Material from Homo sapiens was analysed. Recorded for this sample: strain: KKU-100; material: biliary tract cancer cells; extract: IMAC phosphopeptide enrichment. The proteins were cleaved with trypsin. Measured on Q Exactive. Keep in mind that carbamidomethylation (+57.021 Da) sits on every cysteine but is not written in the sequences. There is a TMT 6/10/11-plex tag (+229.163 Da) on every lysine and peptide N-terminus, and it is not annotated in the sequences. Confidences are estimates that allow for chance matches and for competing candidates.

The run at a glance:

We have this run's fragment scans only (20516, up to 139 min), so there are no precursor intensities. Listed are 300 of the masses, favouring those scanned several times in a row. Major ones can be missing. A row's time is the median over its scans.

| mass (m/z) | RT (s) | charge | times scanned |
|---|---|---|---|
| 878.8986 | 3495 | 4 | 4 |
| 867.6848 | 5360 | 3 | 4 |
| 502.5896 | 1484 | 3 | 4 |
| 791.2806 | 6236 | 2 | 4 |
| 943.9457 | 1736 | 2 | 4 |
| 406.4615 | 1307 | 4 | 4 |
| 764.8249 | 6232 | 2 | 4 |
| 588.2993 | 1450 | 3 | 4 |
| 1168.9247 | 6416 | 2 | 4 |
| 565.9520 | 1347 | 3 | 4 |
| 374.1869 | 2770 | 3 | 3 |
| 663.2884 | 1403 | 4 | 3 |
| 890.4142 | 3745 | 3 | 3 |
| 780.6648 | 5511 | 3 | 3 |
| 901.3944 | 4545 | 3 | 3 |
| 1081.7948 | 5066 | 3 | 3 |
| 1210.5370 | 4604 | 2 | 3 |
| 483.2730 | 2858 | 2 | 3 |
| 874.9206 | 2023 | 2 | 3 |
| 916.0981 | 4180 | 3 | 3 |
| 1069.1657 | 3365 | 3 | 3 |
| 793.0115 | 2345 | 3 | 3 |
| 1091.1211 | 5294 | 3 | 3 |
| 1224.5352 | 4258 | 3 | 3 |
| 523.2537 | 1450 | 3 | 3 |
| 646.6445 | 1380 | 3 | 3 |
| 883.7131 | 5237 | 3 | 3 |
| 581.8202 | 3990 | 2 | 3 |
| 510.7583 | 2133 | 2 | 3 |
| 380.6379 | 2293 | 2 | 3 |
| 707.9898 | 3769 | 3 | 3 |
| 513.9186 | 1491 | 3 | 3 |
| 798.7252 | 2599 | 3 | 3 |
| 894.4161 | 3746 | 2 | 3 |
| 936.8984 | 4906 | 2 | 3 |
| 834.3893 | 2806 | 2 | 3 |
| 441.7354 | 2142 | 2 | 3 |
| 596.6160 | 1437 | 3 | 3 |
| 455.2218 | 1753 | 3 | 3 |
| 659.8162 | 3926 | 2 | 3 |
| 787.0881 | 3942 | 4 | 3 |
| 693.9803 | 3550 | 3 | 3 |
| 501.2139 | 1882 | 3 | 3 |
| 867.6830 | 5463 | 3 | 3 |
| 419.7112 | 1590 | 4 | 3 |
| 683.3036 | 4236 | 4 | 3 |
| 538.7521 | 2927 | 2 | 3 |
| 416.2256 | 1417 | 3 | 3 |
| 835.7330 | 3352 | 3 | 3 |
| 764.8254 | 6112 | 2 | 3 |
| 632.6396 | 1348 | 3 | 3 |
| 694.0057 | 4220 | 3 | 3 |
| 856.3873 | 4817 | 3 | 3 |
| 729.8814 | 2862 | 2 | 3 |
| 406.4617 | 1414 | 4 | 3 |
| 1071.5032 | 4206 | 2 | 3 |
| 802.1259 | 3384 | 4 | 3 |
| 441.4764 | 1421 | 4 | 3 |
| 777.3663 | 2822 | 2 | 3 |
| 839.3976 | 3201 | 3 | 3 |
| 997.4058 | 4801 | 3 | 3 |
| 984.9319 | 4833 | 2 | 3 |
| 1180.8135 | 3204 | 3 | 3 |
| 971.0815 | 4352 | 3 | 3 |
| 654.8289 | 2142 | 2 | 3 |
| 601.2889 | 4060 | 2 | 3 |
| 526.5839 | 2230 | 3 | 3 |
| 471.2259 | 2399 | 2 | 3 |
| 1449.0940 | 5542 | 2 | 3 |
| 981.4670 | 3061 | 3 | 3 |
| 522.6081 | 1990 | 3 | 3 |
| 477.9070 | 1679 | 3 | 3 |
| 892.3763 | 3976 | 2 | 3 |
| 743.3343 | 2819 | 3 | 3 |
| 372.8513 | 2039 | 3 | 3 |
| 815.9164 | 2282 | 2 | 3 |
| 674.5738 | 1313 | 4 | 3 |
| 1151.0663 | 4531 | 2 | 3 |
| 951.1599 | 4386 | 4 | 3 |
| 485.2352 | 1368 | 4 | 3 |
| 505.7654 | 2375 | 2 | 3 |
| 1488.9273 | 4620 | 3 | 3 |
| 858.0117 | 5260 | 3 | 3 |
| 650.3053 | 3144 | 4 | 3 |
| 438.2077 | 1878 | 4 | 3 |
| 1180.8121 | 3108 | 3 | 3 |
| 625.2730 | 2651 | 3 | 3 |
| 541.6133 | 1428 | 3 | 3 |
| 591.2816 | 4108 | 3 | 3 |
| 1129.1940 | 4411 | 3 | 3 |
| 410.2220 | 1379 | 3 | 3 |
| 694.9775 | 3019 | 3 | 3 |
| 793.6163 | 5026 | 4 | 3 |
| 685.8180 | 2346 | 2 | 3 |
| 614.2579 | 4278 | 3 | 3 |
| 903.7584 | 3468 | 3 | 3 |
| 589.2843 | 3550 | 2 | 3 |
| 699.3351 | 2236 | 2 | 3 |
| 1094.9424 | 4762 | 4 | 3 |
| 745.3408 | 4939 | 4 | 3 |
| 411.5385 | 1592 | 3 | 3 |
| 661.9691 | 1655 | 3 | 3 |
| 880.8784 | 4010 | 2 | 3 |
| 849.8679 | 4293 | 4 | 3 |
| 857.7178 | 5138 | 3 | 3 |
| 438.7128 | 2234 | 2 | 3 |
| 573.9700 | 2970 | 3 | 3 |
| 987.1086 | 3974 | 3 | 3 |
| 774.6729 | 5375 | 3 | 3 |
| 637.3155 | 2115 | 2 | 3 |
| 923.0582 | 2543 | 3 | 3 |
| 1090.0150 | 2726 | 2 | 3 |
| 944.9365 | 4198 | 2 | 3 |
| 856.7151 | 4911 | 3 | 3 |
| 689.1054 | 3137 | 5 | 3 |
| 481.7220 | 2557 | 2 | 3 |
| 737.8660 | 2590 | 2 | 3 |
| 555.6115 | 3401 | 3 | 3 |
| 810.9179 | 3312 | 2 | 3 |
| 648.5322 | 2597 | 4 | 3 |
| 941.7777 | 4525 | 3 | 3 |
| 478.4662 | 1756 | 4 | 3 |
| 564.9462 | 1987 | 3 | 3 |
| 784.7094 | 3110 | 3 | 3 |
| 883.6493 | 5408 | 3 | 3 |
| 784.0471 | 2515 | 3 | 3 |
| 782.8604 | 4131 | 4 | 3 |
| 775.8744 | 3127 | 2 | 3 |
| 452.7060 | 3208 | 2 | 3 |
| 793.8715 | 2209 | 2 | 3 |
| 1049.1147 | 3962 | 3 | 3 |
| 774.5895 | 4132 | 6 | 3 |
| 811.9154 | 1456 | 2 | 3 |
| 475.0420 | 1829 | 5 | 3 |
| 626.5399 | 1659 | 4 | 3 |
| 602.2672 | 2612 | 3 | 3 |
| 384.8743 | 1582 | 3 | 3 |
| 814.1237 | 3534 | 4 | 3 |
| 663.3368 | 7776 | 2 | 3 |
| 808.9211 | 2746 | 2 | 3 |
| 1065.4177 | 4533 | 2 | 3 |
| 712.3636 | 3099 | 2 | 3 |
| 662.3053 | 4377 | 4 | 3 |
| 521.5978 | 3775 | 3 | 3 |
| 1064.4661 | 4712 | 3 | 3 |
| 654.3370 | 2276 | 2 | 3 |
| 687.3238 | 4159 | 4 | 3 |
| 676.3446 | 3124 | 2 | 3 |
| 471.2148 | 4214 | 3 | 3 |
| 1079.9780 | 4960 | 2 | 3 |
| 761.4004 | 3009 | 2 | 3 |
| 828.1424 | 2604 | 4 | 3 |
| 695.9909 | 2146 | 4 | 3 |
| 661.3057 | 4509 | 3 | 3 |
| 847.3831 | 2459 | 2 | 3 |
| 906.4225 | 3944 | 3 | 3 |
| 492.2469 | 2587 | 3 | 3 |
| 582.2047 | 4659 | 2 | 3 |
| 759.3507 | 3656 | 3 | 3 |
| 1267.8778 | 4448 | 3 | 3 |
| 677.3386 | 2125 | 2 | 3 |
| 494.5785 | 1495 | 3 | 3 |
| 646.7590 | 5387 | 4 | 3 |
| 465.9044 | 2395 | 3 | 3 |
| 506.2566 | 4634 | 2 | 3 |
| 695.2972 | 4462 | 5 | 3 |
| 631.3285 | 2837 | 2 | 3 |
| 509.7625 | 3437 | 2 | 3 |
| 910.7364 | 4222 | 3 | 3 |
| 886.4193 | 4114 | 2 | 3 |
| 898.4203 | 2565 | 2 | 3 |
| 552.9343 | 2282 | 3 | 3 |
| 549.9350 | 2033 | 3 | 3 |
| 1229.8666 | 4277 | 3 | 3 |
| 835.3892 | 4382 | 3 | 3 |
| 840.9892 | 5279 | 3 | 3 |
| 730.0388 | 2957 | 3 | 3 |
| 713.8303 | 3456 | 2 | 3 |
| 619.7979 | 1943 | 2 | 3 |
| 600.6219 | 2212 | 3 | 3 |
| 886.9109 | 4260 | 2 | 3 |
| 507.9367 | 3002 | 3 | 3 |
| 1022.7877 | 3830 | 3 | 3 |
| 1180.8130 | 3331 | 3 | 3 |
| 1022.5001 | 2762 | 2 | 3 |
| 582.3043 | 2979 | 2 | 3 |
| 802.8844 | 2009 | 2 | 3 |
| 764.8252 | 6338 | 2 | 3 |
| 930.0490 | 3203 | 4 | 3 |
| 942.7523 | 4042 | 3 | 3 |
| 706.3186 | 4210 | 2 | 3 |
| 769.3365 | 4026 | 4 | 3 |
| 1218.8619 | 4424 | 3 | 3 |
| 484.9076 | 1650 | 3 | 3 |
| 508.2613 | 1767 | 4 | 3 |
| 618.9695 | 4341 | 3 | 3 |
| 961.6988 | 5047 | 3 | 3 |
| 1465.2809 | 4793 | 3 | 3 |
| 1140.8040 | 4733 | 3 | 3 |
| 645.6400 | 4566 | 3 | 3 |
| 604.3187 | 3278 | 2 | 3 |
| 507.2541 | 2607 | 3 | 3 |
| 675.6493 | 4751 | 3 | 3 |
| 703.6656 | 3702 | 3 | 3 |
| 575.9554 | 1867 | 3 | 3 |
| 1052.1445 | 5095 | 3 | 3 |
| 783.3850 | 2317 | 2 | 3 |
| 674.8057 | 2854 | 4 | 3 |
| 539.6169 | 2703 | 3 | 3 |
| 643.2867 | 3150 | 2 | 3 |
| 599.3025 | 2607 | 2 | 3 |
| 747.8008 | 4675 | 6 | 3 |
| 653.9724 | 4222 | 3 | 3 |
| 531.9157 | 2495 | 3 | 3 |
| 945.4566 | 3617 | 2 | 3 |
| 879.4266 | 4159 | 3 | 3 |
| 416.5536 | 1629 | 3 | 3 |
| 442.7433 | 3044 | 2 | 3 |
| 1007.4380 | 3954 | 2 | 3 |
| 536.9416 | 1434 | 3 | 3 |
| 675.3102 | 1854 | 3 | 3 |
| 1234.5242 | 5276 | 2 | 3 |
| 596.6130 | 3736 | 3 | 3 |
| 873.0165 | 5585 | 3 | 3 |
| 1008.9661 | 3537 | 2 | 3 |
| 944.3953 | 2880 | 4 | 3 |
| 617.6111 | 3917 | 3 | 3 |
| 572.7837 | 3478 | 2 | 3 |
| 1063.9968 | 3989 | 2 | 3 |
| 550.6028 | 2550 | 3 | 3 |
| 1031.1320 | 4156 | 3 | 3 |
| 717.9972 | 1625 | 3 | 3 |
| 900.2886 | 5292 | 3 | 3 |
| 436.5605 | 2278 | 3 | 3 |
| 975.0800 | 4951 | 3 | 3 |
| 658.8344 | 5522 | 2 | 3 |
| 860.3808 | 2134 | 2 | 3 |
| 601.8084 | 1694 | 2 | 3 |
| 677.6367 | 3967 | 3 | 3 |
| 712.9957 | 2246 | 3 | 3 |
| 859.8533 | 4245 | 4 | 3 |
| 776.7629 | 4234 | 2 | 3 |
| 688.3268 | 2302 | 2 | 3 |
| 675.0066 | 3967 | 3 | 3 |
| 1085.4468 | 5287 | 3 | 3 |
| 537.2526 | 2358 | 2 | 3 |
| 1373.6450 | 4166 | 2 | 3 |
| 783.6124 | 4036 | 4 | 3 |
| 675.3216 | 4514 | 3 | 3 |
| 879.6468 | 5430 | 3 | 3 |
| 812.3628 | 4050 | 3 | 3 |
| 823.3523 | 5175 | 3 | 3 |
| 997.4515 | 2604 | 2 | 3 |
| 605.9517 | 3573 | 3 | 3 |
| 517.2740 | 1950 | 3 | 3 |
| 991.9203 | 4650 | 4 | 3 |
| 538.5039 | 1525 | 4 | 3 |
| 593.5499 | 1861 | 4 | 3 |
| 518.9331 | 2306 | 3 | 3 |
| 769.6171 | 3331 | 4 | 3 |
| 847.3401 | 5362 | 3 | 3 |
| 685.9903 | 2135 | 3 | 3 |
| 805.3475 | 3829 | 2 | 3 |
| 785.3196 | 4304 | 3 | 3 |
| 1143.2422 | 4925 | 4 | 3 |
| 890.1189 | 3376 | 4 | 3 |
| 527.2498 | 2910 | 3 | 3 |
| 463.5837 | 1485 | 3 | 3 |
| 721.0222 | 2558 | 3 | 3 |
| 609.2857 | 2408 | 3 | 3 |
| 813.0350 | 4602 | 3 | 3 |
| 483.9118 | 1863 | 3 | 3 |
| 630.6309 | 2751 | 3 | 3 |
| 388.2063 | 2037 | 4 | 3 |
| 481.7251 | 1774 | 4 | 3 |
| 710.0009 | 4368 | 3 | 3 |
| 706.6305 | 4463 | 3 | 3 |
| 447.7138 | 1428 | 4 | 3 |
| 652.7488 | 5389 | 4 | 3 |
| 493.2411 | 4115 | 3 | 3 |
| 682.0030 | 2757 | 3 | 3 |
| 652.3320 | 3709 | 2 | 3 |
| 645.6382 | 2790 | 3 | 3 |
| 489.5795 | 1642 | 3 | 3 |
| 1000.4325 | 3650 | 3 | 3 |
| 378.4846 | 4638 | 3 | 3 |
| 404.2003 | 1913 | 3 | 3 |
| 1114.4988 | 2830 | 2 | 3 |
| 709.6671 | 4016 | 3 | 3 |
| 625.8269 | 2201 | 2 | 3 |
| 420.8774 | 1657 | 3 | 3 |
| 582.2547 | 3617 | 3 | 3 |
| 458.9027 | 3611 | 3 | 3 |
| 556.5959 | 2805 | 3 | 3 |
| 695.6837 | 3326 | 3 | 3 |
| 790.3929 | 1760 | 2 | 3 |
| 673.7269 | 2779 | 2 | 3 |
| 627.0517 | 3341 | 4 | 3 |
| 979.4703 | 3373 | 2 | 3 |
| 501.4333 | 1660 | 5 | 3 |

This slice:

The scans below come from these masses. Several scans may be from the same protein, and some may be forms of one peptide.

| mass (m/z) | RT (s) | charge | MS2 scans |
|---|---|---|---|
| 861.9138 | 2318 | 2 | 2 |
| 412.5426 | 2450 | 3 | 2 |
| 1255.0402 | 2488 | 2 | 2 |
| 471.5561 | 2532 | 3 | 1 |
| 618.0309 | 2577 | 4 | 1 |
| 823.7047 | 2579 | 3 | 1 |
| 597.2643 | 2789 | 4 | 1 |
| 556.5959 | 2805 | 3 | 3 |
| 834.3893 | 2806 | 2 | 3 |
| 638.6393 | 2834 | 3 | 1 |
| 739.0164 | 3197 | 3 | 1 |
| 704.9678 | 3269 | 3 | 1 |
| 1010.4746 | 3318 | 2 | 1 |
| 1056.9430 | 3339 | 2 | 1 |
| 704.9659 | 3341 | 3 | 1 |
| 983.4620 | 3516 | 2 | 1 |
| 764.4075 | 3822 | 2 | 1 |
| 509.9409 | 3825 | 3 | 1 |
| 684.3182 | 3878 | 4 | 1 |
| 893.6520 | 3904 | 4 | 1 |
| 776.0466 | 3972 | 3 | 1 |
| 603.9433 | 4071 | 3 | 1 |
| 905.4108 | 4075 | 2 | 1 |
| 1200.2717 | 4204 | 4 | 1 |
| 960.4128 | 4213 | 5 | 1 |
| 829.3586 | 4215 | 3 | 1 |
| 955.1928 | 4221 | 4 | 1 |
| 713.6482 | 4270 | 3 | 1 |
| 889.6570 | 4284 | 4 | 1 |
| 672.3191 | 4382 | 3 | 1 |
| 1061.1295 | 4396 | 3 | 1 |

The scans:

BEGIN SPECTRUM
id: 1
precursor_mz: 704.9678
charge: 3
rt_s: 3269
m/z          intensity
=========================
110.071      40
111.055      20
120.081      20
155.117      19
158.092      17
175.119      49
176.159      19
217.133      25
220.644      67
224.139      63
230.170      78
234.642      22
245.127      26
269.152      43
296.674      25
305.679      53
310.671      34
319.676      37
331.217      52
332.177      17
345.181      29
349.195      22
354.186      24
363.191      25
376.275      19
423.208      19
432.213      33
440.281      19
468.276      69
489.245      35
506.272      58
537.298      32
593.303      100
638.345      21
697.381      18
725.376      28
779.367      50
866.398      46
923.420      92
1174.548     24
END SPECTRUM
Peptide call: THS[+79.9663]TSSS[+79.9663]LGSGESPFSR, 55%; THS[+79.9663]TSS[+79.9663]SLGSGESPFSR, 40%
Positional isomers that this scan does not fully resolve.
Source protein: Protein NDRG3 (NDRG3, Q9UGV2)
Annotation (best match):
593.303  y(5)
923.420  y(9)
230.170  tag ion
468.276  b(2)
506.272  y(4)
331.217  b(1)
779.367  y(7)
175.119  y(1)
866.398  y(8)
269.152  b(3)-H3PO4^2
110.071  H immonium
319.676  b(4)-H3PO4^2
489.245  y(4)-NH3
537.298  b(3)-H3PO4
725.376  b(5)-H3PO4
245.127  y(2)-NH3
363.191  b(5)-H3PO4^2
234.642  b(2)^2
638.345  b(4)-H3PO4
120.081  F immonium
440.281  a(2)
158.092  y(1)-NH3

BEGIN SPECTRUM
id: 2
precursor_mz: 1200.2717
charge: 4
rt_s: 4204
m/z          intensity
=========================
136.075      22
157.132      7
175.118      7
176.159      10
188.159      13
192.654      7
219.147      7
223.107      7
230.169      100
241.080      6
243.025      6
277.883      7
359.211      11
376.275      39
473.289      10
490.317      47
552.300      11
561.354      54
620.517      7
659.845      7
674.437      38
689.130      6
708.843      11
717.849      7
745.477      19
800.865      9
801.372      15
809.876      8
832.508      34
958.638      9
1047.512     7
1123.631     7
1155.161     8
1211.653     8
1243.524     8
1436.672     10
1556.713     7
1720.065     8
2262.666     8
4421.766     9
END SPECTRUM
Peptide call: EEEEKES[+79.9663]DSDSEGPIQYRDEEDEDES[+79.9663]YQSALANK, 25%; EEEEKESDS[+79.9663]DSEGPIQYRDEEDEDES[+79.9663]YQSALANK, 15%; EEEEKES[+79.9663]DSDS[+79.9663]EGPIQYRDEEDEDESYQSALANK, 15%; EEEEKESDS[+79.9663]DS[+79.9663]EGPIQYRDEEDEDESYQSALANK, 10%
Positional isomers that this scan does not fully resolve.
Source protein: Phosphatase and actin regulator 4 (PHACTR4, Q8IZ21), if the peptide is right
Annotation (best match):
230.169  tag ion
561.354  y(3)
490.317  y(2)
376.275  y(1)
674.437  y(4)
832.508  y(6)
136.075  Y immonium
745.477  y(5)
359.211  b(1)
552.300  b(5)^2
708.843  b(8)-H3PO4^2
473.289  y(2)-NH3
809.876  b(10)-H3PO4^2
1123.631  y(8)

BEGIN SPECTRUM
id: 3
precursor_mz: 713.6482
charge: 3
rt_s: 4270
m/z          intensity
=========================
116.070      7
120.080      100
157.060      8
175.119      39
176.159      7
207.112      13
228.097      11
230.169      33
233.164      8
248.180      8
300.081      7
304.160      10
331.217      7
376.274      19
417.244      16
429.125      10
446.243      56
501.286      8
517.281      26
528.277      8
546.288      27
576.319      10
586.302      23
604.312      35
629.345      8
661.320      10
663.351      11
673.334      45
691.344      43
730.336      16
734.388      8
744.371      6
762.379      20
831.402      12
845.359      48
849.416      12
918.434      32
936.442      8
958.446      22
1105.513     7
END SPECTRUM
Peptide call: TDASSASSFLDS[+79.9663]DELER, 99%
Source protein: RNA-binding protein 39 (RBM39, Q14498)
Annotation:
120.080  F immonium
446.243  b(2)
845.359  y(7)-H3PO4
673.334  b(5)-H2O
691.344  b(5)
175.119  y(1)
604.312  b(4)
230.169  tag ion
918.434  b(8)-H2O
546.288  y(4)
517.281  b(3)
586.302  b(4)-H2O
958.446  y(8)-H3PO4
762.379  b(6)
730.336  y(6)-H3PO4
417.244  y(3)
849.416  b(7)
831.402  b(7)-H2O
663.351  a(5)
304.160  y(2)
576.319  a(4)
661.320  y(5)
734.388  a(6)
528.277  y(4)-H2O
936.442  b(8)
331.217  b(1)
1105.513  y(9)-H3PO4
744.371  b(6)-H2O

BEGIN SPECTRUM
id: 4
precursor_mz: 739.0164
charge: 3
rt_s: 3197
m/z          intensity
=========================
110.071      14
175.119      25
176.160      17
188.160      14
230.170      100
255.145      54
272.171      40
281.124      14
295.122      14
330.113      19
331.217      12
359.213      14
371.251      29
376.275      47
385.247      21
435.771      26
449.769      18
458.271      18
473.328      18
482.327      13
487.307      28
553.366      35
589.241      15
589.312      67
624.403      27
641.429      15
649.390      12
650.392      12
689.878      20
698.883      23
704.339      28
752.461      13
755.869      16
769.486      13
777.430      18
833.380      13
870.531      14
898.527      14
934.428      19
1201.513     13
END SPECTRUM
Peptide call: RLAAQES[+79.9663]SETEDMSVPR, 50%; RLAAQESS[+79.9663]ETEDMSVPR, 45%
Positional isomers that this scan does not fully resolve.
Source protein: WASH complex subunit 2A (WASHC2A, Q641Q2)
Annotation (best match):
230.170  tag ion
589.312  y(5)
255.145  y(2)-NH3
272.171  y(2)
553.366  b(3)-NH3
704.339  y(6)
624.403  b(4)-NH3
175.119  y(1)
385.247  b(5)^2
934.428  y(8)
458.271  y(4)
449.769  b(6)^2
641.429  b(4)
898.527  b(6)
870.531  a(6)
833.380  y(7)
752.461  b(5)-NH3
482.327  b(2)-NH3
769.486  b(5)

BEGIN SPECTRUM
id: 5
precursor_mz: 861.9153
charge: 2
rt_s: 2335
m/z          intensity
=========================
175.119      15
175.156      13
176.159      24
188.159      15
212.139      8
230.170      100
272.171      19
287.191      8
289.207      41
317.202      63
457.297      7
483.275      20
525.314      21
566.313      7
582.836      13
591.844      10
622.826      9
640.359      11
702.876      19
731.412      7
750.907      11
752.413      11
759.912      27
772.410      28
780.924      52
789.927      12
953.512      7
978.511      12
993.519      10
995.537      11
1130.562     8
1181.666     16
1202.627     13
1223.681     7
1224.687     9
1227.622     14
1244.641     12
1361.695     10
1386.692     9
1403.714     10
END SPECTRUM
Peptide call: SPS[+79.9663]M[+15.9949]PENLNRPR, 85%
Source protein: M-phase inducer phosphatase 3 (CDC25C, P30307)
Annotation:
230.170  tag ion
317.202  b(1)
289.207  a(1)
483.275  b(3)-H3PO4
272.171  y(2)
175.119  y(1)
978.511  y(8)-NH3
752.413  y(6)-NH3
995.537  y(8)

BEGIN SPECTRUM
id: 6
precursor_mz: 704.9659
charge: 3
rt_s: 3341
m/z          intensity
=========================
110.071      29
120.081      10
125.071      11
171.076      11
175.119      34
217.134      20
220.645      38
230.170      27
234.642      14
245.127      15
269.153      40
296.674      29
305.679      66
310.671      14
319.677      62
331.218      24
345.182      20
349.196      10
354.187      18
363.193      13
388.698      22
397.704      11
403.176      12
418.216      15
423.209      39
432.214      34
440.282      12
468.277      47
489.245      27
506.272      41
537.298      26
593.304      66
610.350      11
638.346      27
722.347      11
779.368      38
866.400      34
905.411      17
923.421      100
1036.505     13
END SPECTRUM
Peptide call: THS[+79.9663]TSSS[+79.9663]LGSGESPFSR, 40%; THS[+79.9663]TS[+79.9663]SSLGSGESPFSR, 25%; THS[+79.9663]TSS[+79.9663]SLGSGESPFSR, 25%
Positional isomers that this scan does not fully resolve.
Source protein: Protein NDRG3 (NDRG3, Q9UGV2)
Annotation (best match):
923.421  y(9)
593.304  y(5)
319.677  b(4)-H3PO4^2
468.277  b(2)
506.272  y(4)
269.153  b(3)-H3PO4^2
779.368  y(7)
175.119  y(1)
866.400  y(8)
110.071  H immonium
230.170  tag ion
638.346  b(4)-H3PO4
489.245  y(4)-NH3
537.298  b(3)-H3PO4
331.218  b(1)
905.411  y(9)-H2O
245.127  y(2)-NH3
234.642  b(2)^2
1036.505  y(10)
363.193  b(5)-H3PO4^2
440.282  a(2)
403.176  b(5)-H2O^2
722.347  y(6)
120.081  F immonium

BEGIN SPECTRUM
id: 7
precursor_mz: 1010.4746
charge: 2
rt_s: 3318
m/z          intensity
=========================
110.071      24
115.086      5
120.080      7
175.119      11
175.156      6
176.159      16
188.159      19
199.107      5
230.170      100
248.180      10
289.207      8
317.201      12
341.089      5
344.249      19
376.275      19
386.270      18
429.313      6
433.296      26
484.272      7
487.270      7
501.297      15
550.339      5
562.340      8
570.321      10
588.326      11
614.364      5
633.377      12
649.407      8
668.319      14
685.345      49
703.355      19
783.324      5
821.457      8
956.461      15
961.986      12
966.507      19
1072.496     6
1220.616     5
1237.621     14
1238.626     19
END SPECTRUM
Peptide call: RDS[+79.9663]DGVDGFEAEGK, 99%
Source protein: Zinc finger RNA-binding protein (ZFR, Q96KR1)
Annotation:
230.170  tag ion
685.345  b(4)-H3PO4
433.296  y(2)
1238.626  y(10) M+1
376.275  y(1)
966.507  y(7)
386.270  b(1)
501.297  b(2)
956.461  b(7)-H3PO4
1237.621  y(10)
668.319  y(11)-NH3^2
633.377  y(4)
570.321  b(3)-H3PO4
562.340  y(3)
484.272  b(2)-NH3
120.080  F immonium
783.324  b(4)

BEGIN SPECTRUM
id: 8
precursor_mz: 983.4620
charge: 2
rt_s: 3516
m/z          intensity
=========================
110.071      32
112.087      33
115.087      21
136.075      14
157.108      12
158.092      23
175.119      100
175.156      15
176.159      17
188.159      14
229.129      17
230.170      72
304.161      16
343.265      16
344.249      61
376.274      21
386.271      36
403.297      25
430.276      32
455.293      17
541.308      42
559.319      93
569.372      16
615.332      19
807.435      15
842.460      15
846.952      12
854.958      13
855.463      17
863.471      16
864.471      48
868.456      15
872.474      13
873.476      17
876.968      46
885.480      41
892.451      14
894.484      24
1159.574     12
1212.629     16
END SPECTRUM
Peptide call: RS[+79.9663]RPTS[+79.9663]FADELAAR, 75%; RS[+79.9663]RPT[+79.9663]SFADELAAR, 15%
Positional isomers that this scan does not fully resolve.
Source protein: WASH complex subunit 2A (WASHC2A, Q641Q2) (or a close relative)
Annotation (best match):
175.119  y(1)
559.319  y(5)
230.170  tag ion
541.308  y(5)-H2O
386.271  b(1)
112.087  R-NH3 immonium
430.276  y(4)
158.092  y(1)-NH3
455.293  b(2)-H3PO4
229.129  y(2)-NH3
892.451  y(8)
157.108  y(1)-H2O
1159.574  y(11)-H3PO4

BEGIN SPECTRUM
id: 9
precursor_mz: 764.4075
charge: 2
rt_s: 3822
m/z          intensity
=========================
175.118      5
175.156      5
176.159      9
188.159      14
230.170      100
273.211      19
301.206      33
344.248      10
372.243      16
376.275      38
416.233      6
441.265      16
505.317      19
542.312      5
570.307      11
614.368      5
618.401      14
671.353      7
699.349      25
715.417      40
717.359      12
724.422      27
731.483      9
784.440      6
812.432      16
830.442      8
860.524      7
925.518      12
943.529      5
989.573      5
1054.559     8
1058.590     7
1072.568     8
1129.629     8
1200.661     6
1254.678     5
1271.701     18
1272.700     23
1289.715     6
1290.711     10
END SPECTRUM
Peptide call: AAS[+79.9663]EELLEK, 99%
Source protein: FYVE, RhoGEF and PH domain-containing protein 6 (FGD6, Q6ZV73)
Annotation:
230.170  tag ion
715.417  parent-H3PO4^2
376.275  y(1)
301.206  b(1)
699.349  b(5)-H3PO4
505.317  y(2)
273.211  a(1)
812.432  b(6)-H3PO4
441.265  b(3)-H3PO4
372.243  b(2)
618.401  y(3)
925.518  b(7)-H3PO4
570.307  b(4)-H3PO4
344.248  a(2)
731.483  y(4)
1129.629  y(8)-H3PO4
1054.559  b(8)-H3PO4
1058.590  y(7)-H3PO4
860.524  y(5)
989.573  y(6)

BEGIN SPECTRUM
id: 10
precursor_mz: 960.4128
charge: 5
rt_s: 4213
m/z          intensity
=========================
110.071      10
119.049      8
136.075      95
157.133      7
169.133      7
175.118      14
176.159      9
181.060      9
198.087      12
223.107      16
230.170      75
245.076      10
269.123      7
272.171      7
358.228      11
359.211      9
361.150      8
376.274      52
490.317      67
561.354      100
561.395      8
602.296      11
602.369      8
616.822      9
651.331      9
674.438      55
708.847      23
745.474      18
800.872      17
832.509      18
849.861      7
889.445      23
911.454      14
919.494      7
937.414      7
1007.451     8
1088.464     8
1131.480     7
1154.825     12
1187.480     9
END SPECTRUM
Peptide call: EEEEKES[+79.9663]DS[+79.9663]DSEGPIQYRDEEDEDESYQSALANK, 35%; EEEEKES[+79.9663]DSDSEGPIQYRDEEDEDES[+79.9663]YQSALANK, 15%; EEEEKES[+79.9663]DSDS[+79.9663]EGPIQYRDEEDEDESYQSALANK, 15%; EEEEKES[+79.9663]DSDSEGPIQYRDEEDEDESY[+79.9663]QSALANK, 10%
Positional isomers that this scan does not fully resolve.
Source protein: Phosphatase and actin regulator 4 (PHACTR4, Q8IZ21), if the peptide is right
Annotation (best match):
561.354  y(3)
136.075  Y immonium
230.170  tag ion
490.317  y(2)
674.438  y(4)
376.274  y(1)
708.847  b(8)-H3PO4^2
745.474  y(5)
832.509  y(6)
245.076  int. DE
359.211  b(1)
616.822  b(6)^2
651.331  b(7)-H3PO4^2
849.861  b(10)-H3PO4^2

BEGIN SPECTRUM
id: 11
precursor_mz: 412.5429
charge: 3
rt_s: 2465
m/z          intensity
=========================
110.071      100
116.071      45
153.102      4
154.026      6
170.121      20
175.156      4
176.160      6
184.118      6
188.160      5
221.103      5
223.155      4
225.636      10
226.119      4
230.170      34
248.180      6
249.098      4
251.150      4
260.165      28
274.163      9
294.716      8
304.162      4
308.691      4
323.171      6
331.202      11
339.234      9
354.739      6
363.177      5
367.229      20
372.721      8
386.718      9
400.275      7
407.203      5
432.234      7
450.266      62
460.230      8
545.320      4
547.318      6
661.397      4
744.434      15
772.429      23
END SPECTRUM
Peptide call: unknown

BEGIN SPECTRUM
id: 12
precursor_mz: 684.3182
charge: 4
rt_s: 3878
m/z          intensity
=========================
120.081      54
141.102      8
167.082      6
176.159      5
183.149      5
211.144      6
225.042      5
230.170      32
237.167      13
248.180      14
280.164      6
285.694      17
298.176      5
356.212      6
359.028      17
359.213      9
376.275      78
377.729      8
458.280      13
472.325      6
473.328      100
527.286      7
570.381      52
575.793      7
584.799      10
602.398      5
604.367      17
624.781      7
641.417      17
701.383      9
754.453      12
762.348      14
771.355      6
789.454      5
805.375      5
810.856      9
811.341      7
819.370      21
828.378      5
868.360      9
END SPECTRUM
Peptide call: ERRT[+79.9663]PS[+79.9663]DDEEDNLFAPPK, 99%
Source protein: WASH complex subunit 2A (WASHC2A, Q641Q2) (or a close relative)
Annotation:
473.328  y(2)
376.275  y(1)
120.081  F immonium
570.381  y(3)
230.170  tag ion
285.694  y(3)^2
641.417  y(4)
237.167  y(2)^2
754.453  b(4)-H3PO4
868.360  b(12)-H3PO4^2
359.213  b(1)
377.729  b(4)-H3PO4^2
811.341  b(11)-H3PO4^2
624.781  b(8)-H3PO4^2

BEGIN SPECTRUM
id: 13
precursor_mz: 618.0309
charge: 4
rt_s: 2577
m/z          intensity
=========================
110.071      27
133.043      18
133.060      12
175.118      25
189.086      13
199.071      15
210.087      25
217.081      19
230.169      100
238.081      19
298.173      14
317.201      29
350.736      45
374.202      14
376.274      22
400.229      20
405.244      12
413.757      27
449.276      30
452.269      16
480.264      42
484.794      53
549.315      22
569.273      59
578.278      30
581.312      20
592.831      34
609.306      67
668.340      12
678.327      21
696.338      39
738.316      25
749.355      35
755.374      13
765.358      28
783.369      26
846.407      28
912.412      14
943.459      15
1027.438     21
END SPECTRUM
Peptide call: SYESSEDCSEAAGS[+79.9663]PARK, 99%
Source protein: RNA demethylase ALKBH5 (ALKBH5, Q6P6C2)
Annotation:
230.169  tag ion
609.306  b(3)
484.794  y(8)-H3PO4^2
350.736  y(4)^2
480.264  b(2)
696.338  b(4)
592.831  y(10)-H3PO4^2
449.276  y(7)-H3PO4^2
317.201  b(1)
765.358  b(5)-H2O
413.757  y(6)-H3PO4^2
783.369  b(5)
376.274  y(1)
549.315  y(9)-H3PO4^2
1027.438  b(7)
678.327  b(4)-H2O
581.312  a(3)
217.081  int. ES
133.043  C(cam) immonium
452.269  a(2)
199.071  int. ES-H2O
912.412  b(6)
755.374  a(5)
189.086  int. ES-CO
668.340  a(4)

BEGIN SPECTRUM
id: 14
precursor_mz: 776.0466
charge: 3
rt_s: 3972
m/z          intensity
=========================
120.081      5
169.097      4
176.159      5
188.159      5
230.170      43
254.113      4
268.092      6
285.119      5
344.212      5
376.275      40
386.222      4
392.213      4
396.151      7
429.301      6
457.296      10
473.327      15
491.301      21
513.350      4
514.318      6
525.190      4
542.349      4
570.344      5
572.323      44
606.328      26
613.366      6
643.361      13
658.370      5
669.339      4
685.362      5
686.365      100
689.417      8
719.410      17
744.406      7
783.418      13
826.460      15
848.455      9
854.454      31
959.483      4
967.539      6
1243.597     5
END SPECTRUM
Peptide call: GGIDNPAITS[+79.9663]DQELDDK, 50%; GGIDNPAIT[+79.9663]SDQELDDK, 50%
Positional isomers that this scan does not fully resolve.
Source protein: Rho GTPase-activating protein 5 (ARHGAP5, Q13017)
Annotation (best match):
686.365  b(5)
572.323  b(4)
230.170  tag ion
376.275  y(1)
854.454  b(7)
606.328  y(3)
491.301  y(2)
719.410  y(4)
826.460  a(7)
783.418  b(6)
457.296  b(3)
848.455  y(5)
967.539  b(8)
429.301  a(3)
344.212  b(2)
658.370  a(5)
169.097  int. PA
669.339  b(5)-NH3
959.483  y(6)-NH3

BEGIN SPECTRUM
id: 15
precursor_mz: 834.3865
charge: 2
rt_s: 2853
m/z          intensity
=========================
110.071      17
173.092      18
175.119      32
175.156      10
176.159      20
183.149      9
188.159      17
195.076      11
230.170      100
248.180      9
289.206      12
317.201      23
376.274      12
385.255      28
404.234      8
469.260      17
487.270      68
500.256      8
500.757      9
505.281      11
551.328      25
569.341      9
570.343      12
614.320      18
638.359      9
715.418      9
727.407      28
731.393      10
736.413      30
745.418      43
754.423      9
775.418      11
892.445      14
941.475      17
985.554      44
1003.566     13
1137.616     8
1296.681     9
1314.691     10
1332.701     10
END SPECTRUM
Peptide call: SST[+79.9663]PLHS[+79.9663]PSPIR, 60%; SST[+79.9663]PLHSPS[+79.9663]PIR, 25%
Positional isomers that this scan does not fully resolve.
Source protein: BAG family molecular chaperone regulator 3 (BAG3, O95817)
Annotation (best match):
230.170  tag ion
487.270  b(3)-H3PO4
985.554  y(9)-H3PO4
175.119  y(1)
385.255  y(3)
551.328  y(5)-H2O
317.201  b(1)
110.071  H immonium
289.206  a(1)
775.418  y(7)-H3PO4
569.341  y(5)
638.359  y(6)-H3PO4
404.234  b(2)

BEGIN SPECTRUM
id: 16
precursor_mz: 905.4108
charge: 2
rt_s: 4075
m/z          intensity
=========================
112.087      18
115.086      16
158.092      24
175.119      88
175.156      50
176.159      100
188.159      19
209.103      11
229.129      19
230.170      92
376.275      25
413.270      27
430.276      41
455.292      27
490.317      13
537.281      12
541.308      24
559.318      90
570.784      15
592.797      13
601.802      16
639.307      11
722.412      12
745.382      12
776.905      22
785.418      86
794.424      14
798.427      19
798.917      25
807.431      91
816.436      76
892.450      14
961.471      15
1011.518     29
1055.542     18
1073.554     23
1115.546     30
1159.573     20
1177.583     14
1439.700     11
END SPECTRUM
Peptide call: S[+79.9663]RPTS[+79.9663]FADELAAR, 95%; S[+79.9663]RPT[+79.9663]SFADELAAR, 5%
Positional isomers that this scan does not fully resolve.
Source protein: WASH complex subunit 2A (WASHC2A, Q641Q2) (or a close relative)
Annotation (best match):
230.170  tag ion
559.318  y(5)
175.119  y(1)
430.276  y(4)
455.292  b(2)-H3PO4
158.092  y(1)-NH3
541.308  y(5)-H2O
1159.573  y(11)-H3PO4
229.129  y(2)-NH3
112.087  R-NH3 immonium
961.471  y(9)-H3PO4
892.450  y(8)
745.382  y(7)

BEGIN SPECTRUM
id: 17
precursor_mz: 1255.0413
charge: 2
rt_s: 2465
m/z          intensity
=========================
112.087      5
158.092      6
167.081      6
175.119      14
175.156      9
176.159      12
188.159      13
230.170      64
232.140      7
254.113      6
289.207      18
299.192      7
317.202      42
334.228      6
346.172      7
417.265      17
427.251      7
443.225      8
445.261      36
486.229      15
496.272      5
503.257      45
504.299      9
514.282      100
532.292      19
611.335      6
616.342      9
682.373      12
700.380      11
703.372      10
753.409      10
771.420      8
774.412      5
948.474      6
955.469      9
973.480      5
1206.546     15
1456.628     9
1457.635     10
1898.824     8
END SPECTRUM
Peptide call: SQSPAAS[+79.9663]DCSSSSSSASLPSSGR, 50%; SQSPAASDCS[+79.9663]SSSSSASLPSSGR, 15%; SQSPAASDCSSSS[+79.9663]SSASLPSSGR, 15%; SQSPAASDCSS[+79.9663]SSSSASLPSSGR, 10%
Positional isomers that this scan does not fully resolve.
Source protein: BAG family molecular chaperone regulator 3 (BAG3, O95817)
Annotation (best match):
514.282  b(3)-H2O
230.170  tag ion
503.257  y(5)
317.202  b(1)
445.261  b(2)
532.292  b(3)
289.207  a(1)
417.265  a(2)
486.229  y(5)-NH3
175.119  y(1)
682.373  b(5)-H2O
700.380  b(5)
1457.635  y(15) M+1
703.372  y(7)
753.409  b(6)-H2O
504.299  a(3)
1456.628  y(15)
616.342  y(6)
955.469  b(8)-H3PO4
771.420  b(6)
427.251  b(2)-H2O
232.140  y(2)
158.092  y(1)-NH3
948.474  y(10)
611.335  b(4)-H2O
774.412  y(8)
112.087  R-NH3 immonium

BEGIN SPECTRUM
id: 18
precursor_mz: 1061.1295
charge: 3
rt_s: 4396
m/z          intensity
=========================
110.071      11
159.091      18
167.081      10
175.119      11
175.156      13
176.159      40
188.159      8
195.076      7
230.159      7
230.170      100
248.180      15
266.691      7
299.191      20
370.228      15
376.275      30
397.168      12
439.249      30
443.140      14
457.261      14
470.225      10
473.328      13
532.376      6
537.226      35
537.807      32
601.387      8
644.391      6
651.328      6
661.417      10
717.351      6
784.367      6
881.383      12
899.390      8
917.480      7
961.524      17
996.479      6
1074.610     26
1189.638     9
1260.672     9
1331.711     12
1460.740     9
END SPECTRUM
Peptide call: S[+79.9663]ASPDDDLGS[+79.9663]SNWEAADLGNEERK, 50%; S[+79.9663]ASPDDDLGSS[+79.9663]NWEAADLGNEERK, 45%
Positional isomers that this scan does not fully resolve.
Source protein: Small acidic protein (SMAP, O00193)
Annotation (best match):
230.170  tag ion
537.226  b(3)-H2O
537.807  y(7)^2
376.275  y(1)
1074.610  y(7)
159.091  W immonium
961.524  y(6)
370.228  b(2)-H3PO4
443.140  int. PDDD
457.261  b(3)-H3PO4
397.168  b(1)
1331.711  y(10)
661.417  y(3)
1189.638  y(8)
1260.672  y(9)
1460.740  y(11)
899.390  b(7)-H3PO4
266.691  y(2)^2
644.391  y(3)-NH3
784.367  b(6)-H3PO4
532.376  y(2)

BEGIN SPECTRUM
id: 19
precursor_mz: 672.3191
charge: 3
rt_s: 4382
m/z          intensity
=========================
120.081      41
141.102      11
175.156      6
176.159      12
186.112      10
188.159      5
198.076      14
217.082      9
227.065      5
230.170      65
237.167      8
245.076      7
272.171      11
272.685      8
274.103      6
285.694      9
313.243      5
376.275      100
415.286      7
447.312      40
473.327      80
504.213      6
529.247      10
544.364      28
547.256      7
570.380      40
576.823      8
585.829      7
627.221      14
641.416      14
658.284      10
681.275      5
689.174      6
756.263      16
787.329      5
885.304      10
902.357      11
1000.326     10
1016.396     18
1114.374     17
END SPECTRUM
Relative to scan 12, this peptide measures about 719.31 Da lighter. The peaks in common include scan 12's y(1), y(2), y(2)^2, y(3), y(3)^2 and y(4).
Peptide call: S[+79.9663]DDEEDNLFAPPK, 99%
Source protein: WASH complex subunit 2A (WASHC2A, Q641Q2) (or a close relative)
Annotation:
376.275  y(1)
473.327  y(2)
230.170  tag ion
120.081  F immonium
570.380  y(3)
1016.396  b(7)-H3PO4
1114.374  b(7)
756.263  b(4)
641.416  y(4)
627.221  b(3)
902.357  b(6)-H3PO4
529.247  b(3)-H3PO4
1000.326  b(6)
885.304  b(5)
658.284  b(4)-H3PO4
285.694  y(3)^2
217.082  int. DE-CO
237.167  y(2)^2
245.076  int. DE
227.065  int. DE-H2O
787.329  b(5)-H3PO4

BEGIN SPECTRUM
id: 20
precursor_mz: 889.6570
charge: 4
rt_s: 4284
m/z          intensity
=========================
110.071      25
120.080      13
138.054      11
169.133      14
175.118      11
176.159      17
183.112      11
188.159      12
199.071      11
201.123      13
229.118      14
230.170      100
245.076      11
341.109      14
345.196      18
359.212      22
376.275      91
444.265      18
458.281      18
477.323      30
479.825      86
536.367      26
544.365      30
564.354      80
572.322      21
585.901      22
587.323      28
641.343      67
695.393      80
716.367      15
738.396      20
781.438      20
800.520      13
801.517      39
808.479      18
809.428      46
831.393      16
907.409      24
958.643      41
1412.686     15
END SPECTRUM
Peptide call: DVQS[+79.9663]PAPSENPDVS[+79.9663]HPEEESNIIMSTK, 35%; DVQS[+79.9663]PAPS[+79.9663]ENPDVSHPEEESNIIMSTK, 30%; DVQS[+79.9663]PAPSENPDVSHPEEES[+79.9663]NIIMSTK, 25%
Positional isomers that this scan does not fully resolve.
Source protein: Thiamine transporter 2 (SLC19A3, Q9BZV2)
Annotation (best match):
230.170  tag ion
376.275  y(1)
695.393  y(4)
564.354  y(3)
641.343  b(4)-H3PO4
809.428  b(6)-H3PO4
477.323  y(2)
110.071  H immonium
907.409  b(6)
572.322  b(3)
738.396  b(5)-H3PO4
808.479  y(5)
444.265  b(2)
345.196  b(1)

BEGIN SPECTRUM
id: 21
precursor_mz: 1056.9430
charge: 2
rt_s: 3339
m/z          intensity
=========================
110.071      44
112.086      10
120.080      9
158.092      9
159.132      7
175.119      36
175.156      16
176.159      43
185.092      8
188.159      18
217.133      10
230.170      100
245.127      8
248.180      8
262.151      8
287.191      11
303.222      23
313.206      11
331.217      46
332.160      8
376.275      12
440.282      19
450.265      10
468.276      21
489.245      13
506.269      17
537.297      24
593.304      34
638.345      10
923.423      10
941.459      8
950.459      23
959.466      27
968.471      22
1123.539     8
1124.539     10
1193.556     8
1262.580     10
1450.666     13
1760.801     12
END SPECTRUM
Peptide call: THS[+79.9663]TSS[+79.9663]SLGSGESPFSR, 45%; THS[+79.9663]TS[+79.9663]SSLGSGESPFSR, 25%; THST[+79.9663]SS[+79.9663]SLGSGESPFSR, 10%; THSTS[+79.9663]S[+79.9663]SLGSGESPFSR, 5%
Positional isomers that this scan does not fully resolve.
Source protein: Protein NDRG3 (NDRG3, Q9UGV2)
Annotation (best match):
230.170  tag ion
331.217  b(1)
110.071  H immonium
175.119  y(1)
593.304  y(5)
537.297  b(3)-H3PO4
303.222  a(1)
468.276  b(2)
440.282  a(2)
506.269  y(4)
489.245  y(4)-NH3
923.423  y(9)
450.265  b(2)-H2O
112.086  R-NH3 immonium
1124.539  y(11) M+1
638.345  b(4)-H3PO4
158.092  y(1)-NH3
120.080  F immonium
245.127  y(2)-NH3
1123.539  y(11)
185.092  int. SP
332.160  int. SPF
262.151  y(2)

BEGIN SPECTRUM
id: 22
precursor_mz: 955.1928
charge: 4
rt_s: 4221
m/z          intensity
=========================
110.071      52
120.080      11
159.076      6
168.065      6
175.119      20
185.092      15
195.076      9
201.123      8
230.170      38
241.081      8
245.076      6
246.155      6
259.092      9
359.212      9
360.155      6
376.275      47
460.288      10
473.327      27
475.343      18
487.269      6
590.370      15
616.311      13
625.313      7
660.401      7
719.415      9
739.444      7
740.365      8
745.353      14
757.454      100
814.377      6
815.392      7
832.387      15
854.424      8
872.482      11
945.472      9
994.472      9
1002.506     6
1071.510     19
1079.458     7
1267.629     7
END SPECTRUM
Peptide call: EQEESLGS[+79.9663]PVHHSPFDAQTTGDGTEDPSLTALR, 70%; EQEESLGSPVHHS[+79.9663]PFDAQTTGDGTEDPSLTALR, 15%
Positional isomers that this scan does not fully resolve.
Source protein: Palmdelphin (PALMD, Q9NP74)
Annotation (best match):
757.454  y(7)
110.071  H immonium
230.170  tag ion
175.119  y(1)
1071.510  b(8)-H3PO4
185.092  int. SP
832.387  b(5)
745.353  b(4)
616.311  b(3)
872.482  y(8)
120.080  F immonium
460.288  y(4)
359.212  b(1)
945.472  b(6)
259.092  int. EE
994.472  b(16)-H3PO4^2
241.081  int. EE-H2O
201.123  int. SL
660.401  y(6)
739.444  y(7)-H2O
1267.629  b(10)-H3PO4
159.076  int. TG
487.269  b(2)
814.377  b(5)-H2O
245.076  int. ED
360.155  int. PFD

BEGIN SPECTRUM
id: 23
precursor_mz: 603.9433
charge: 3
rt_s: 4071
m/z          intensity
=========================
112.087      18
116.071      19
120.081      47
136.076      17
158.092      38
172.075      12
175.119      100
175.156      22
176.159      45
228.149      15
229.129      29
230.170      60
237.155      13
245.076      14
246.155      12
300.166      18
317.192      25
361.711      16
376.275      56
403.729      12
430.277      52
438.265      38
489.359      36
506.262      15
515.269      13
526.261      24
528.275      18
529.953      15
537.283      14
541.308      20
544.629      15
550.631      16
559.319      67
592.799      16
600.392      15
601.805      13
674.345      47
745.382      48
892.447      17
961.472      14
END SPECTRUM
The same neutral mass as scan 16, at another charge and at about the same time. Shared peaks include scan 16's y(1), y(4), y(5), y(7) and y(8).
Peptide call: S[+79.9663]RPTS[+79.9663]FADELAAR, 75%; SRPT[+79.9663]S[+79.9663]FADELAAR, 15%
Positional isomers that this scan does not fully resolve.
Source protein: WASH complex subunit 2A (WASHC2A, Q641Q2) (or a close relative)
Annotation (best match):
175.119  y(1)
559.319  y(5)
230.170  tag ion
430.277  y(4)
745.382  y(7)
120.081  F immonium
674.345  y(6)
158.092  y(1)-NH3
229.129  y(2)-NH3
317.192  y(3)
541.308  y(5)-H2O
112.087  R-NH3 immonium
300.166  y(3)-NH3
892.447  y(8)
228.149  b(2)-H3PO4^2
245.076  int. DE
961.472  y(9)-H3PO4
246.155  y(2)

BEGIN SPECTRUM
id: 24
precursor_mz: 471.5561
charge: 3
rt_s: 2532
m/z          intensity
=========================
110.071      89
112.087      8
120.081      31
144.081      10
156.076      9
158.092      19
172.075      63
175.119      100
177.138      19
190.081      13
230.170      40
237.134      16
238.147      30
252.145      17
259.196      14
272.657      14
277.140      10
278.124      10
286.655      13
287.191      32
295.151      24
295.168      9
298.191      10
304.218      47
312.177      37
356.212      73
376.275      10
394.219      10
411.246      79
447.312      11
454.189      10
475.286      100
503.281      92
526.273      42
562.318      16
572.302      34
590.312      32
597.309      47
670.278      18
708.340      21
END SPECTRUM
Peptide call: GS[+79.9663]FSQADVHR, 99%
Source protein: Transcription factor p65 (RELA, Q04206)
Annotation:
175.119  y(1)
503.281  b(3)-H3PO4
110.071  H immonium
411.246  y(3)
356.212  b(2)-H3PO4
597.309  y(5)
526.273  y(4)
230.170  tag ion
312.177  y(2)
287.191  b(1)
590.312  b(4)-H3PO4
120.081  F immonium
295.151  y(2)-NH3
708.340  y(6)-NH3
158.092  y(1)-NH3
670.278  b(4)-H2O
237.134  int. VH
259.196  a(1)
394.219  y(3)-NH3
454.189  b(2)
112.087  R-NH3 immonium

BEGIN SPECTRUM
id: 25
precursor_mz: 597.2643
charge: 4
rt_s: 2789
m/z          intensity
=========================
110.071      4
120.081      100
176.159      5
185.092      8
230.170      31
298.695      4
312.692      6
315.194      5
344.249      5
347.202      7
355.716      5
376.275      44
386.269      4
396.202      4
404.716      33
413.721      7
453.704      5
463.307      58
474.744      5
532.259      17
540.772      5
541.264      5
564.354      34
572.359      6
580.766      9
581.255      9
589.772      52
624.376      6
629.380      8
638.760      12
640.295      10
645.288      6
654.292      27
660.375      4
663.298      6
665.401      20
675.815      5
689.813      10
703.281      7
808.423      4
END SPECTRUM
Peptide call: RTHS[+79.9663]DAS[+79.9663]DDEAFTTSK, 98%
Source protein: Rho GTPase-activating protein 5 (ARHGAP5, Q13017)
Annotation:
120.081  F immonium
463.307  y(2)
376.275  y(1)
564.354  y(3)
404.716  b(5)-H3PO4^2
230.170  tag ion
665.401  y(4)
638.760  b(9)-H3PO4^2
347.202  b(4)-H3PO4^2
703.281  b(10)-H3PO4^2
312.692  b(3)^2
624.376  b(3)
453.704  b(5)^2
110.071  H immonium
386.269  b(1)
808.423  b(5)-H3PO4

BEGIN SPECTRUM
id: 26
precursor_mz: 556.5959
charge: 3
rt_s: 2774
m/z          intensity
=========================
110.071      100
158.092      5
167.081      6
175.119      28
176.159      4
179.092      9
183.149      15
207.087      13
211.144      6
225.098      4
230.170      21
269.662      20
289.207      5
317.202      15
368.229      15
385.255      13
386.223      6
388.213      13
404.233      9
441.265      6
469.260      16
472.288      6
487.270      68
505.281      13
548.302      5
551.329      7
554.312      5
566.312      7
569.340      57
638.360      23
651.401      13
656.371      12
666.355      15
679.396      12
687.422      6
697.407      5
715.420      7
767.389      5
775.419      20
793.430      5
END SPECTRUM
Peptide call: SST[+79.9663]PLHS[+79.9663]PSPIR, 95%
Source protein: BAG family molecular chaperone regulator 3 (BAG3, O95817)
Annotation:
110.071  H immonium
487.270  b(3)-H3PO4
569.340  y(5)
175.119  y(1)
638.360  y(6)-H3PO4
230.170  tag ion
775.419  y(7)-H3PO4
317.202  b(1)
368.229  y(3)-NH3
183.149  int. PL-CO
388.213  y(7)-H3PO4^2
385.255  y(3)
404.233  b(2)
551.329  y(5)-H2O
211.144  int. PL
386.223  b(2)-H2O
472.288  y(4)
289.207  a(1)
697.407  b(5)-H3PO4
158.092  y(1)-NH3

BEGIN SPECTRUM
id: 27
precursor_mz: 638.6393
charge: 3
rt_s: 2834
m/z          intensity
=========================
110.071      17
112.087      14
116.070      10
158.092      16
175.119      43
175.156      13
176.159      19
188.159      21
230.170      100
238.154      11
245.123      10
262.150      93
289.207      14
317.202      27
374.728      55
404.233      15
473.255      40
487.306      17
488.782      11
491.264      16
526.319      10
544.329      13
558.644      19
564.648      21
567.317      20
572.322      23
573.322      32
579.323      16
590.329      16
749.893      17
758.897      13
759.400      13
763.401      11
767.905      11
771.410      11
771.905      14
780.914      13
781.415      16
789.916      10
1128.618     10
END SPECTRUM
Peptide call: SSSVT[+79.9663]S[+79.9663]IDKESR, 95%
Source protein: Syntaxin-binding protein 5 (STXBP5, Q5T5C0)
Annotation:
230.170  tag ion
262.150  y(2)
374.728  y(4)^2
175.119  y(1)
473.255  b(3)-H2O
317.202  b(1)
572.322  b(4)-H2O
487.306  int. KE
158.092  y(1)-NH3
590.329  b(4)
491.264  b(3)
404.233  b(2)
112.087  R-NH3 immonium
289.207  a(1)
488.782  y(6)^2
245.123  y(2)-NH3

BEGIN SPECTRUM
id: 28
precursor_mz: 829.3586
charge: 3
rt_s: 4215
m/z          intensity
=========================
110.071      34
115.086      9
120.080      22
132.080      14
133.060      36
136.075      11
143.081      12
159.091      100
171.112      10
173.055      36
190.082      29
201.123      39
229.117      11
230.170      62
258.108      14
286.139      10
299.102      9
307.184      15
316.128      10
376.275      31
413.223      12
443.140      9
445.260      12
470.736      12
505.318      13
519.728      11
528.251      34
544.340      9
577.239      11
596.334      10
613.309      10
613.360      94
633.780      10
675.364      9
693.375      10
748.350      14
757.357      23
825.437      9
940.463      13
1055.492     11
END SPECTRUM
Peptide call: RSAS[+79.9663]PDDDLGSSNWEAADLGN, 98%
Source protein: Small acidic protein (SMAP, O00193)
Annotation:
159.091  W immonium
613.360  b(4)-H3PO4
230.170  tag ion
201.123  int. DL-CO
173.055  y(2)-NH3
133.060  y(1)
528.251  b(8)-H3PO4^2
190.082  y(2)
757.357  b(13)-H3PO4^2
307.184  b(4)-H3PO4^2
258.108  int. AAD
940.463  b(7)-H3PO4
413.223  b(6)-H3PO4^2
470.736  b(7)-H3PO4^2
143.081  int. AA
1055.492  b(8)-H3PO4
229.117  int. DL
577.239  b(8)^2
519.728  b(7)^2
286.139  y(3)-NH3
171.112  int. LG
633.780  b(9)^2
613.309  b(10)-H3PO4^2
316.128  int. WE
544.340  b(3)
443.140  int. PDDD
115.086  int. AA-CO
825.437  b(6)-H3PO4

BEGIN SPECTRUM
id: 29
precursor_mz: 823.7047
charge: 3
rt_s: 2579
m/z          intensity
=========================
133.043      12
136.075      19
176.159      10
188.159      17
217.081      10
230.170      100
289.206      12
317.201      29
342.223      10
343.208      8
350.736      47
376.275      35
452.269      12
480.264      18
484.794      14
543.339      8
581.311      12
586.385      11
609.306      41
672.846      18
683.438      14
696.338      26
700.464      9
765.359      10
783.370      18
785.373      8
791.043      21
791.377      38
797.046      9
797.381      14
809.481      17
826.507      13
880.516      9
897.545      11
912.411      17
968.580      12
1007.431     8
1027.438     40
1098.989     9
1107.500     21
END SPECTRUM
Same neutral mass as scan 13, in a different charge state and at about the same time. Recurring here: that scan's b(2), b(3), b(4), b(5), b(6), b(7), y(1) and y(4)^2.
Peptide call: SYESSEDCSEAAGS[+79.9663]PARK, 99%
Source protein: RNA demethylase ALKBH5 (ALKBH5, Q6P6C2)
Annotation:
230.170  tag ion
350.736  y(4)^2
609.306  b(3)
1027.438  b(7)
791.377  parent-H3PO4^3 M+1
376.275  y(1)
317.201  b(1)
696.338  b(4)
791.043  parent-H3PO4^3
136.075  Y immonium
783.370  b(5)
480.264  b(2)
672.846  y(11)-H3PO4^2
912.411  b(6)
683.438  y(4)-NH3
484.794  y(8)-H3PO4^2
826.507  y(6)-H3PO4
452.269  a(2)
133.043  C(cam) immonium
289.206  a(1)
581.311  a(3)
968.580  y(8)-H3PO4
897.545  y(7)-H3PO4
586.385  y(3)-NH3
765.359  b(5)-H2O
342.223  y(4)-NH3^2
217.081  int. ES
700.464  y(4)

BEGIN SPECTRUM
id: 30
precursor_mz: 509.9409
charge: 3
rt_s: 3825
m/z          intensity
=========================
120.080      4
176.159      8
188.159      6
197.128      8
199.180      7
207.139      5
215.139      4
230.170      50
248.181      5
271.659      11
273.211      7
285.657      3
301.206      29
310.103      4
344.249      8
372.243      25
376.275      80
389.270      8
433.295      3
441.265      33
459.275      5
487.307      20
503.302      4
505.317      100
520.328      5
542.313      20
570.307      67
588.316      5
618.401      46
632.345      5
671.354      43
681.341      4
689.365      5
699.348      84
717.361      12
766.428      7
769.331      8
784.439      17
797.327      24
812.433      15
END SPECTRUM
Same neutral mass as scan 9, in a different charge state and at about the same time. Shared peaks include scan 9's b(1), b(2), y(1), y(2) and y(3).
Peptide call: AAS[+79.9663]EELLEK, 99%
Source protein: FYVE, RhoGEF and PH domain-containing protein 6 (FGD6, Q6ZV73)
Annotation:
505.317  y(2)
699.348  b(5)-H3PO4
376.275  y(1)
570.307  b(4)-H3PO4
230.170  tag ion
618.401  y(3)
441.265  b(3)-H3PO4
301.206  b(1)
372.243  b(2)
797.327  b(5)
487.307  y(2)-H2O
812.433  b(6)-H3PO4
344.249  a(2)
769.331  a(5)
273.211  a(1)

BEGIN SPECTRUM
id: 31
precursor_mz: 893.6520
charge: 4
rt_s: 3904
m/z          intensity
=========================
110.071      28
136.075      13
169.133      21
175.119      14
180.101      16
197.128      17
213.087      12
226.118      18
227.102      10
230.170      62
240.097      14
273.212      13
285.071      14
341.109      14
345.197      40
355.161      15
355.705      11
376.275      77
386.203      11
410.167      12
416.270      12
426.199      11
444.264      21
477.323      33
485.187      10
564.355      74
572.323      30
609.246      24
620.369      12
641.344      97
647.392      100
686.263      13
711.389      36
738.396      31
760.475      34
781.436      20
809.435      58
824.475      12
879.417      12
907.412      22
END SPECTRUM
Peptide call: DVQS[+79.9663]PAPSENPDVS[+79.9663]HPEEESNIIM[+15.9949]STK, 35%; DVQS[+79.9663]PAPS[+79.9663]ENPDVSHPEEESNIIM[+15.9949]STK, 30%; DVQS[+79.9663]PAPSENPDVSHPEEES[+79.9663]NIIM[+15.9949]STK, 25%
Positional isomers that this scan does not fully resolve.
Source protein: Thiamine transporter 2 (SLC19A3, Q9BZV2)
Annotation (best match):
647.392  y(4)-CH4SO
641.344  b(4)-H3PO4
376.275  y(1)
564.355  y(3)
230.170  tag ion
809.435  b(6)-H3PO4
345.197  b(1)
711.389  y(4)
760.475  y(5)-CH4SO
477.323  y(2)
738.396  b(5)-H3PO4
572.323  b(3)
110.071  H immonium
907.412  b(6)
444.264  b(2)
686.263  int. PEEESN
416.270  a(2)
824.475  y(5)
213.087  int. PD
879.417  a(6)
426.199  int. NPDV
227.102  int. PE
485.187  int. PEEE

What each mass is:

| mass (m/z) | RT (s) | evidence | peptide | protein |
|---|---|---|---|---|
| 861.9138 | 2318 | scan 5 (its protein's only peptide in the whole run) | SPS[+79.9663]M[+15.9949]PENLNRPR | CDC25C (rests on one peptide) |
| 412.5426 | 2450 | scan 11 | not assigned | - |
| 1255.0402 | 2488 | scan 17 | SQSPAAS[+79.9663]DCSSSSSSASLPSSGR (site uncertain) | BAG3 |
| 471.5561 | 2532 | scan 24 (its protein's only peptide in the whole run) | GS[+79.9663]FSQADVHR | RELA (rests on one peptide) |
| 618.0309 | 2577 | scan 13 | SYESSEDCSEAAGS[+79.9663]PARK | ALKBH5 |
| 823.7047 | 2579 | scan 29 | SYESSEDCSEAAGS[+79.9663]PARK | ALKBH5 |
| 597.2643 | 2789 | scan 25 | RTHS[+79.9663]DAS[+79.9663]DDEAFTTSK | ARHGAP5 |
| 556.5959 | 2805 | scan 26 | SST[+79.9663]PLHS[+79.9663]PSPIR | BAG3 |
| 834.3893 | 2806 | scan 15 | SST[+79.9663]PLHS[+79.9663]PSPIR (site uncertain) | BAG3 |
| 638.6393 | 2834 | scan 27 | SSSVT[+79.9663]S[+79.9663]IDKESR | STXBP5 |
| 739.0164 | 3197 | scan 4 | RLAAQES[+79.9663]SETEDMSVPR (site uncertain) | WASHC2A |
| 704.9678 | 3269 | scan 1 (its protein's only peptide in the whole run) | THS[+79.9663]TSSS[+79.9663]LGSGESPFSR (site uncertain) | NDRG3 (rests on one peptide) |
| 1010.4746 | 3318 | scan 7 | RDS[+79.9663]DGVDGFEAEGK | ZFR |
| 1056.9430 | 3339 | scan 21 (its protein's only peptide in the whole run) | THS[+79.9663]TSS[+79.9663]SLGSGESPFSR (site uncertain) | NDRG3 (rests on one peptide) |
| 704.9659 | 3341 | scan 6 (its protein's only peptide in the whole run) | THS[+79.9663]TSSS[+79.9663]LGSGESPFSR (site uncertain) | NDRG3 (rests on one peptide) |
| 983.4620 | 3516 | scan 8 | RS[+79.9663]RPTS[+79.9663]FADELAAR (site uncertain) | WASHC2A (or a close relative) |
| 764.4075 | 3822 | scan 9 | AAS[+79.9663]EELLEK | FGD6 |
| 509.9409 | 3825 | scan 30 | AAS[+79.9663]EELLEK | FGD6 |
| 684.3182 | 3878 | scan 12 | ERRT[+79.9663]PS[+79.9663]DDEEDNLFAPPK | WASHC2A (or a close relative) |
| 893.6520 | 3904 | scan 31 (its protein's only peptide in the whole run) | DVQS[+79.9663]PAPSENPDVS[+79.9663]HPEEESNIIM[+15.9949]STK (site uncertain) | SLC19A3 (rests on one peptide) |
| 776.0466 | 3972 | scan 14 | GGIDNPAITS[+79.9663]DQELDDK (site uncertain) | ARHGAP5 |
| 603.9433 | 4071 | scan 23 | S[+79.9663]RPTS[+79.9663]FADELAAR (site uncertain) | WASHC2A (or a close relative) |
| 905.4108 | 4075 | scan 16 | S[+79.9663]RPTS[+79.9663]FADELAAR (site uncertain) | WASHC2A (or a close relative) |
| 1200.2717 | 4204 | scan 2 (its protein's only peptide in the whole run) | EEEEKES[+79.9663]DSDSEGPIQYRDEEDEDES[+79.9663]YQSALANK (only a guess) | PHACTR4, if the peptide is right (rests on one peptide) |
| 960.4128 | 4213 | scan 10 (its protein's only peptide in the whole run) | EEEEKES[+79.9663]DS[+79.9663]DSEGPIQYRDEEDEDESYQSALANK (only a guess) | PHACTR4, if the peptide is right (rests on one peptide) |
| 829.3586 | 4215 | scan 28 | RSAS[+79.9663]PDDDLGSSNWEAADLGN | SMAP |
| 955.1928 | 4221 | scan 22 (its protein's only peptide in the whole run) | EQEESLGS[+79.9663]PVHHSPFDAQTTGDGTEDPSLTALR (site uncertain) | PALMD (rests on one peptide) |
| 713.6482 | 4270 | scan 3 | TDASSASSFLDS[+79.9663]DELER | RBM39 |
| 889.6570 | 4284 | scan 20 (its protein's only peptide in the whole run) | DVQS[+79.9663]PAPSENPDVS[+79.9663]HPEEESNIIMSTK (site uncertain) | SLC19A3 (rests on one peptide) |
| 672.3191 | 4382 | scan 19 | S[+79.9663]DDEEDNLFAPPK | WASHC2A (or a close relative) |
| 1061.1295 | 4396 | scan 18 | S[+79.9663]ASPDDDLGS[+79.9663]SNWEAADLGNEERK (site uncertain) | SMAP |

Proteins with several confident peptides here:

- Scans 4, 8, 12, 16, 19 and 23: 5 peptides of WASH complex subunit 2A (WASHC2A, Q641Q2). These scans cover residues 283-296, 328-345 and 1047-1063 of its 1341 residues. 4 of the peptides could also come from a close relative.
- Scans 14 and 25: 2 peptides of Rho GTPase-activating protein 5 (ARHGAP5, Q13017). These scans cover residues 1170-1185 and 1209-1225 of its 1502 residues.
- Scans 15, 17 and 26: 2 peptides of BAG family molecular chaperone regulator 3 (BAG3, O95817). These scans cover residues 171-193 and 283-294 of its 575 residues.
- Scans 18 and 28: 2 peptides of Small acidic protein (SMAP, O00193). These scans cover residues 14-38 of its 183 residues.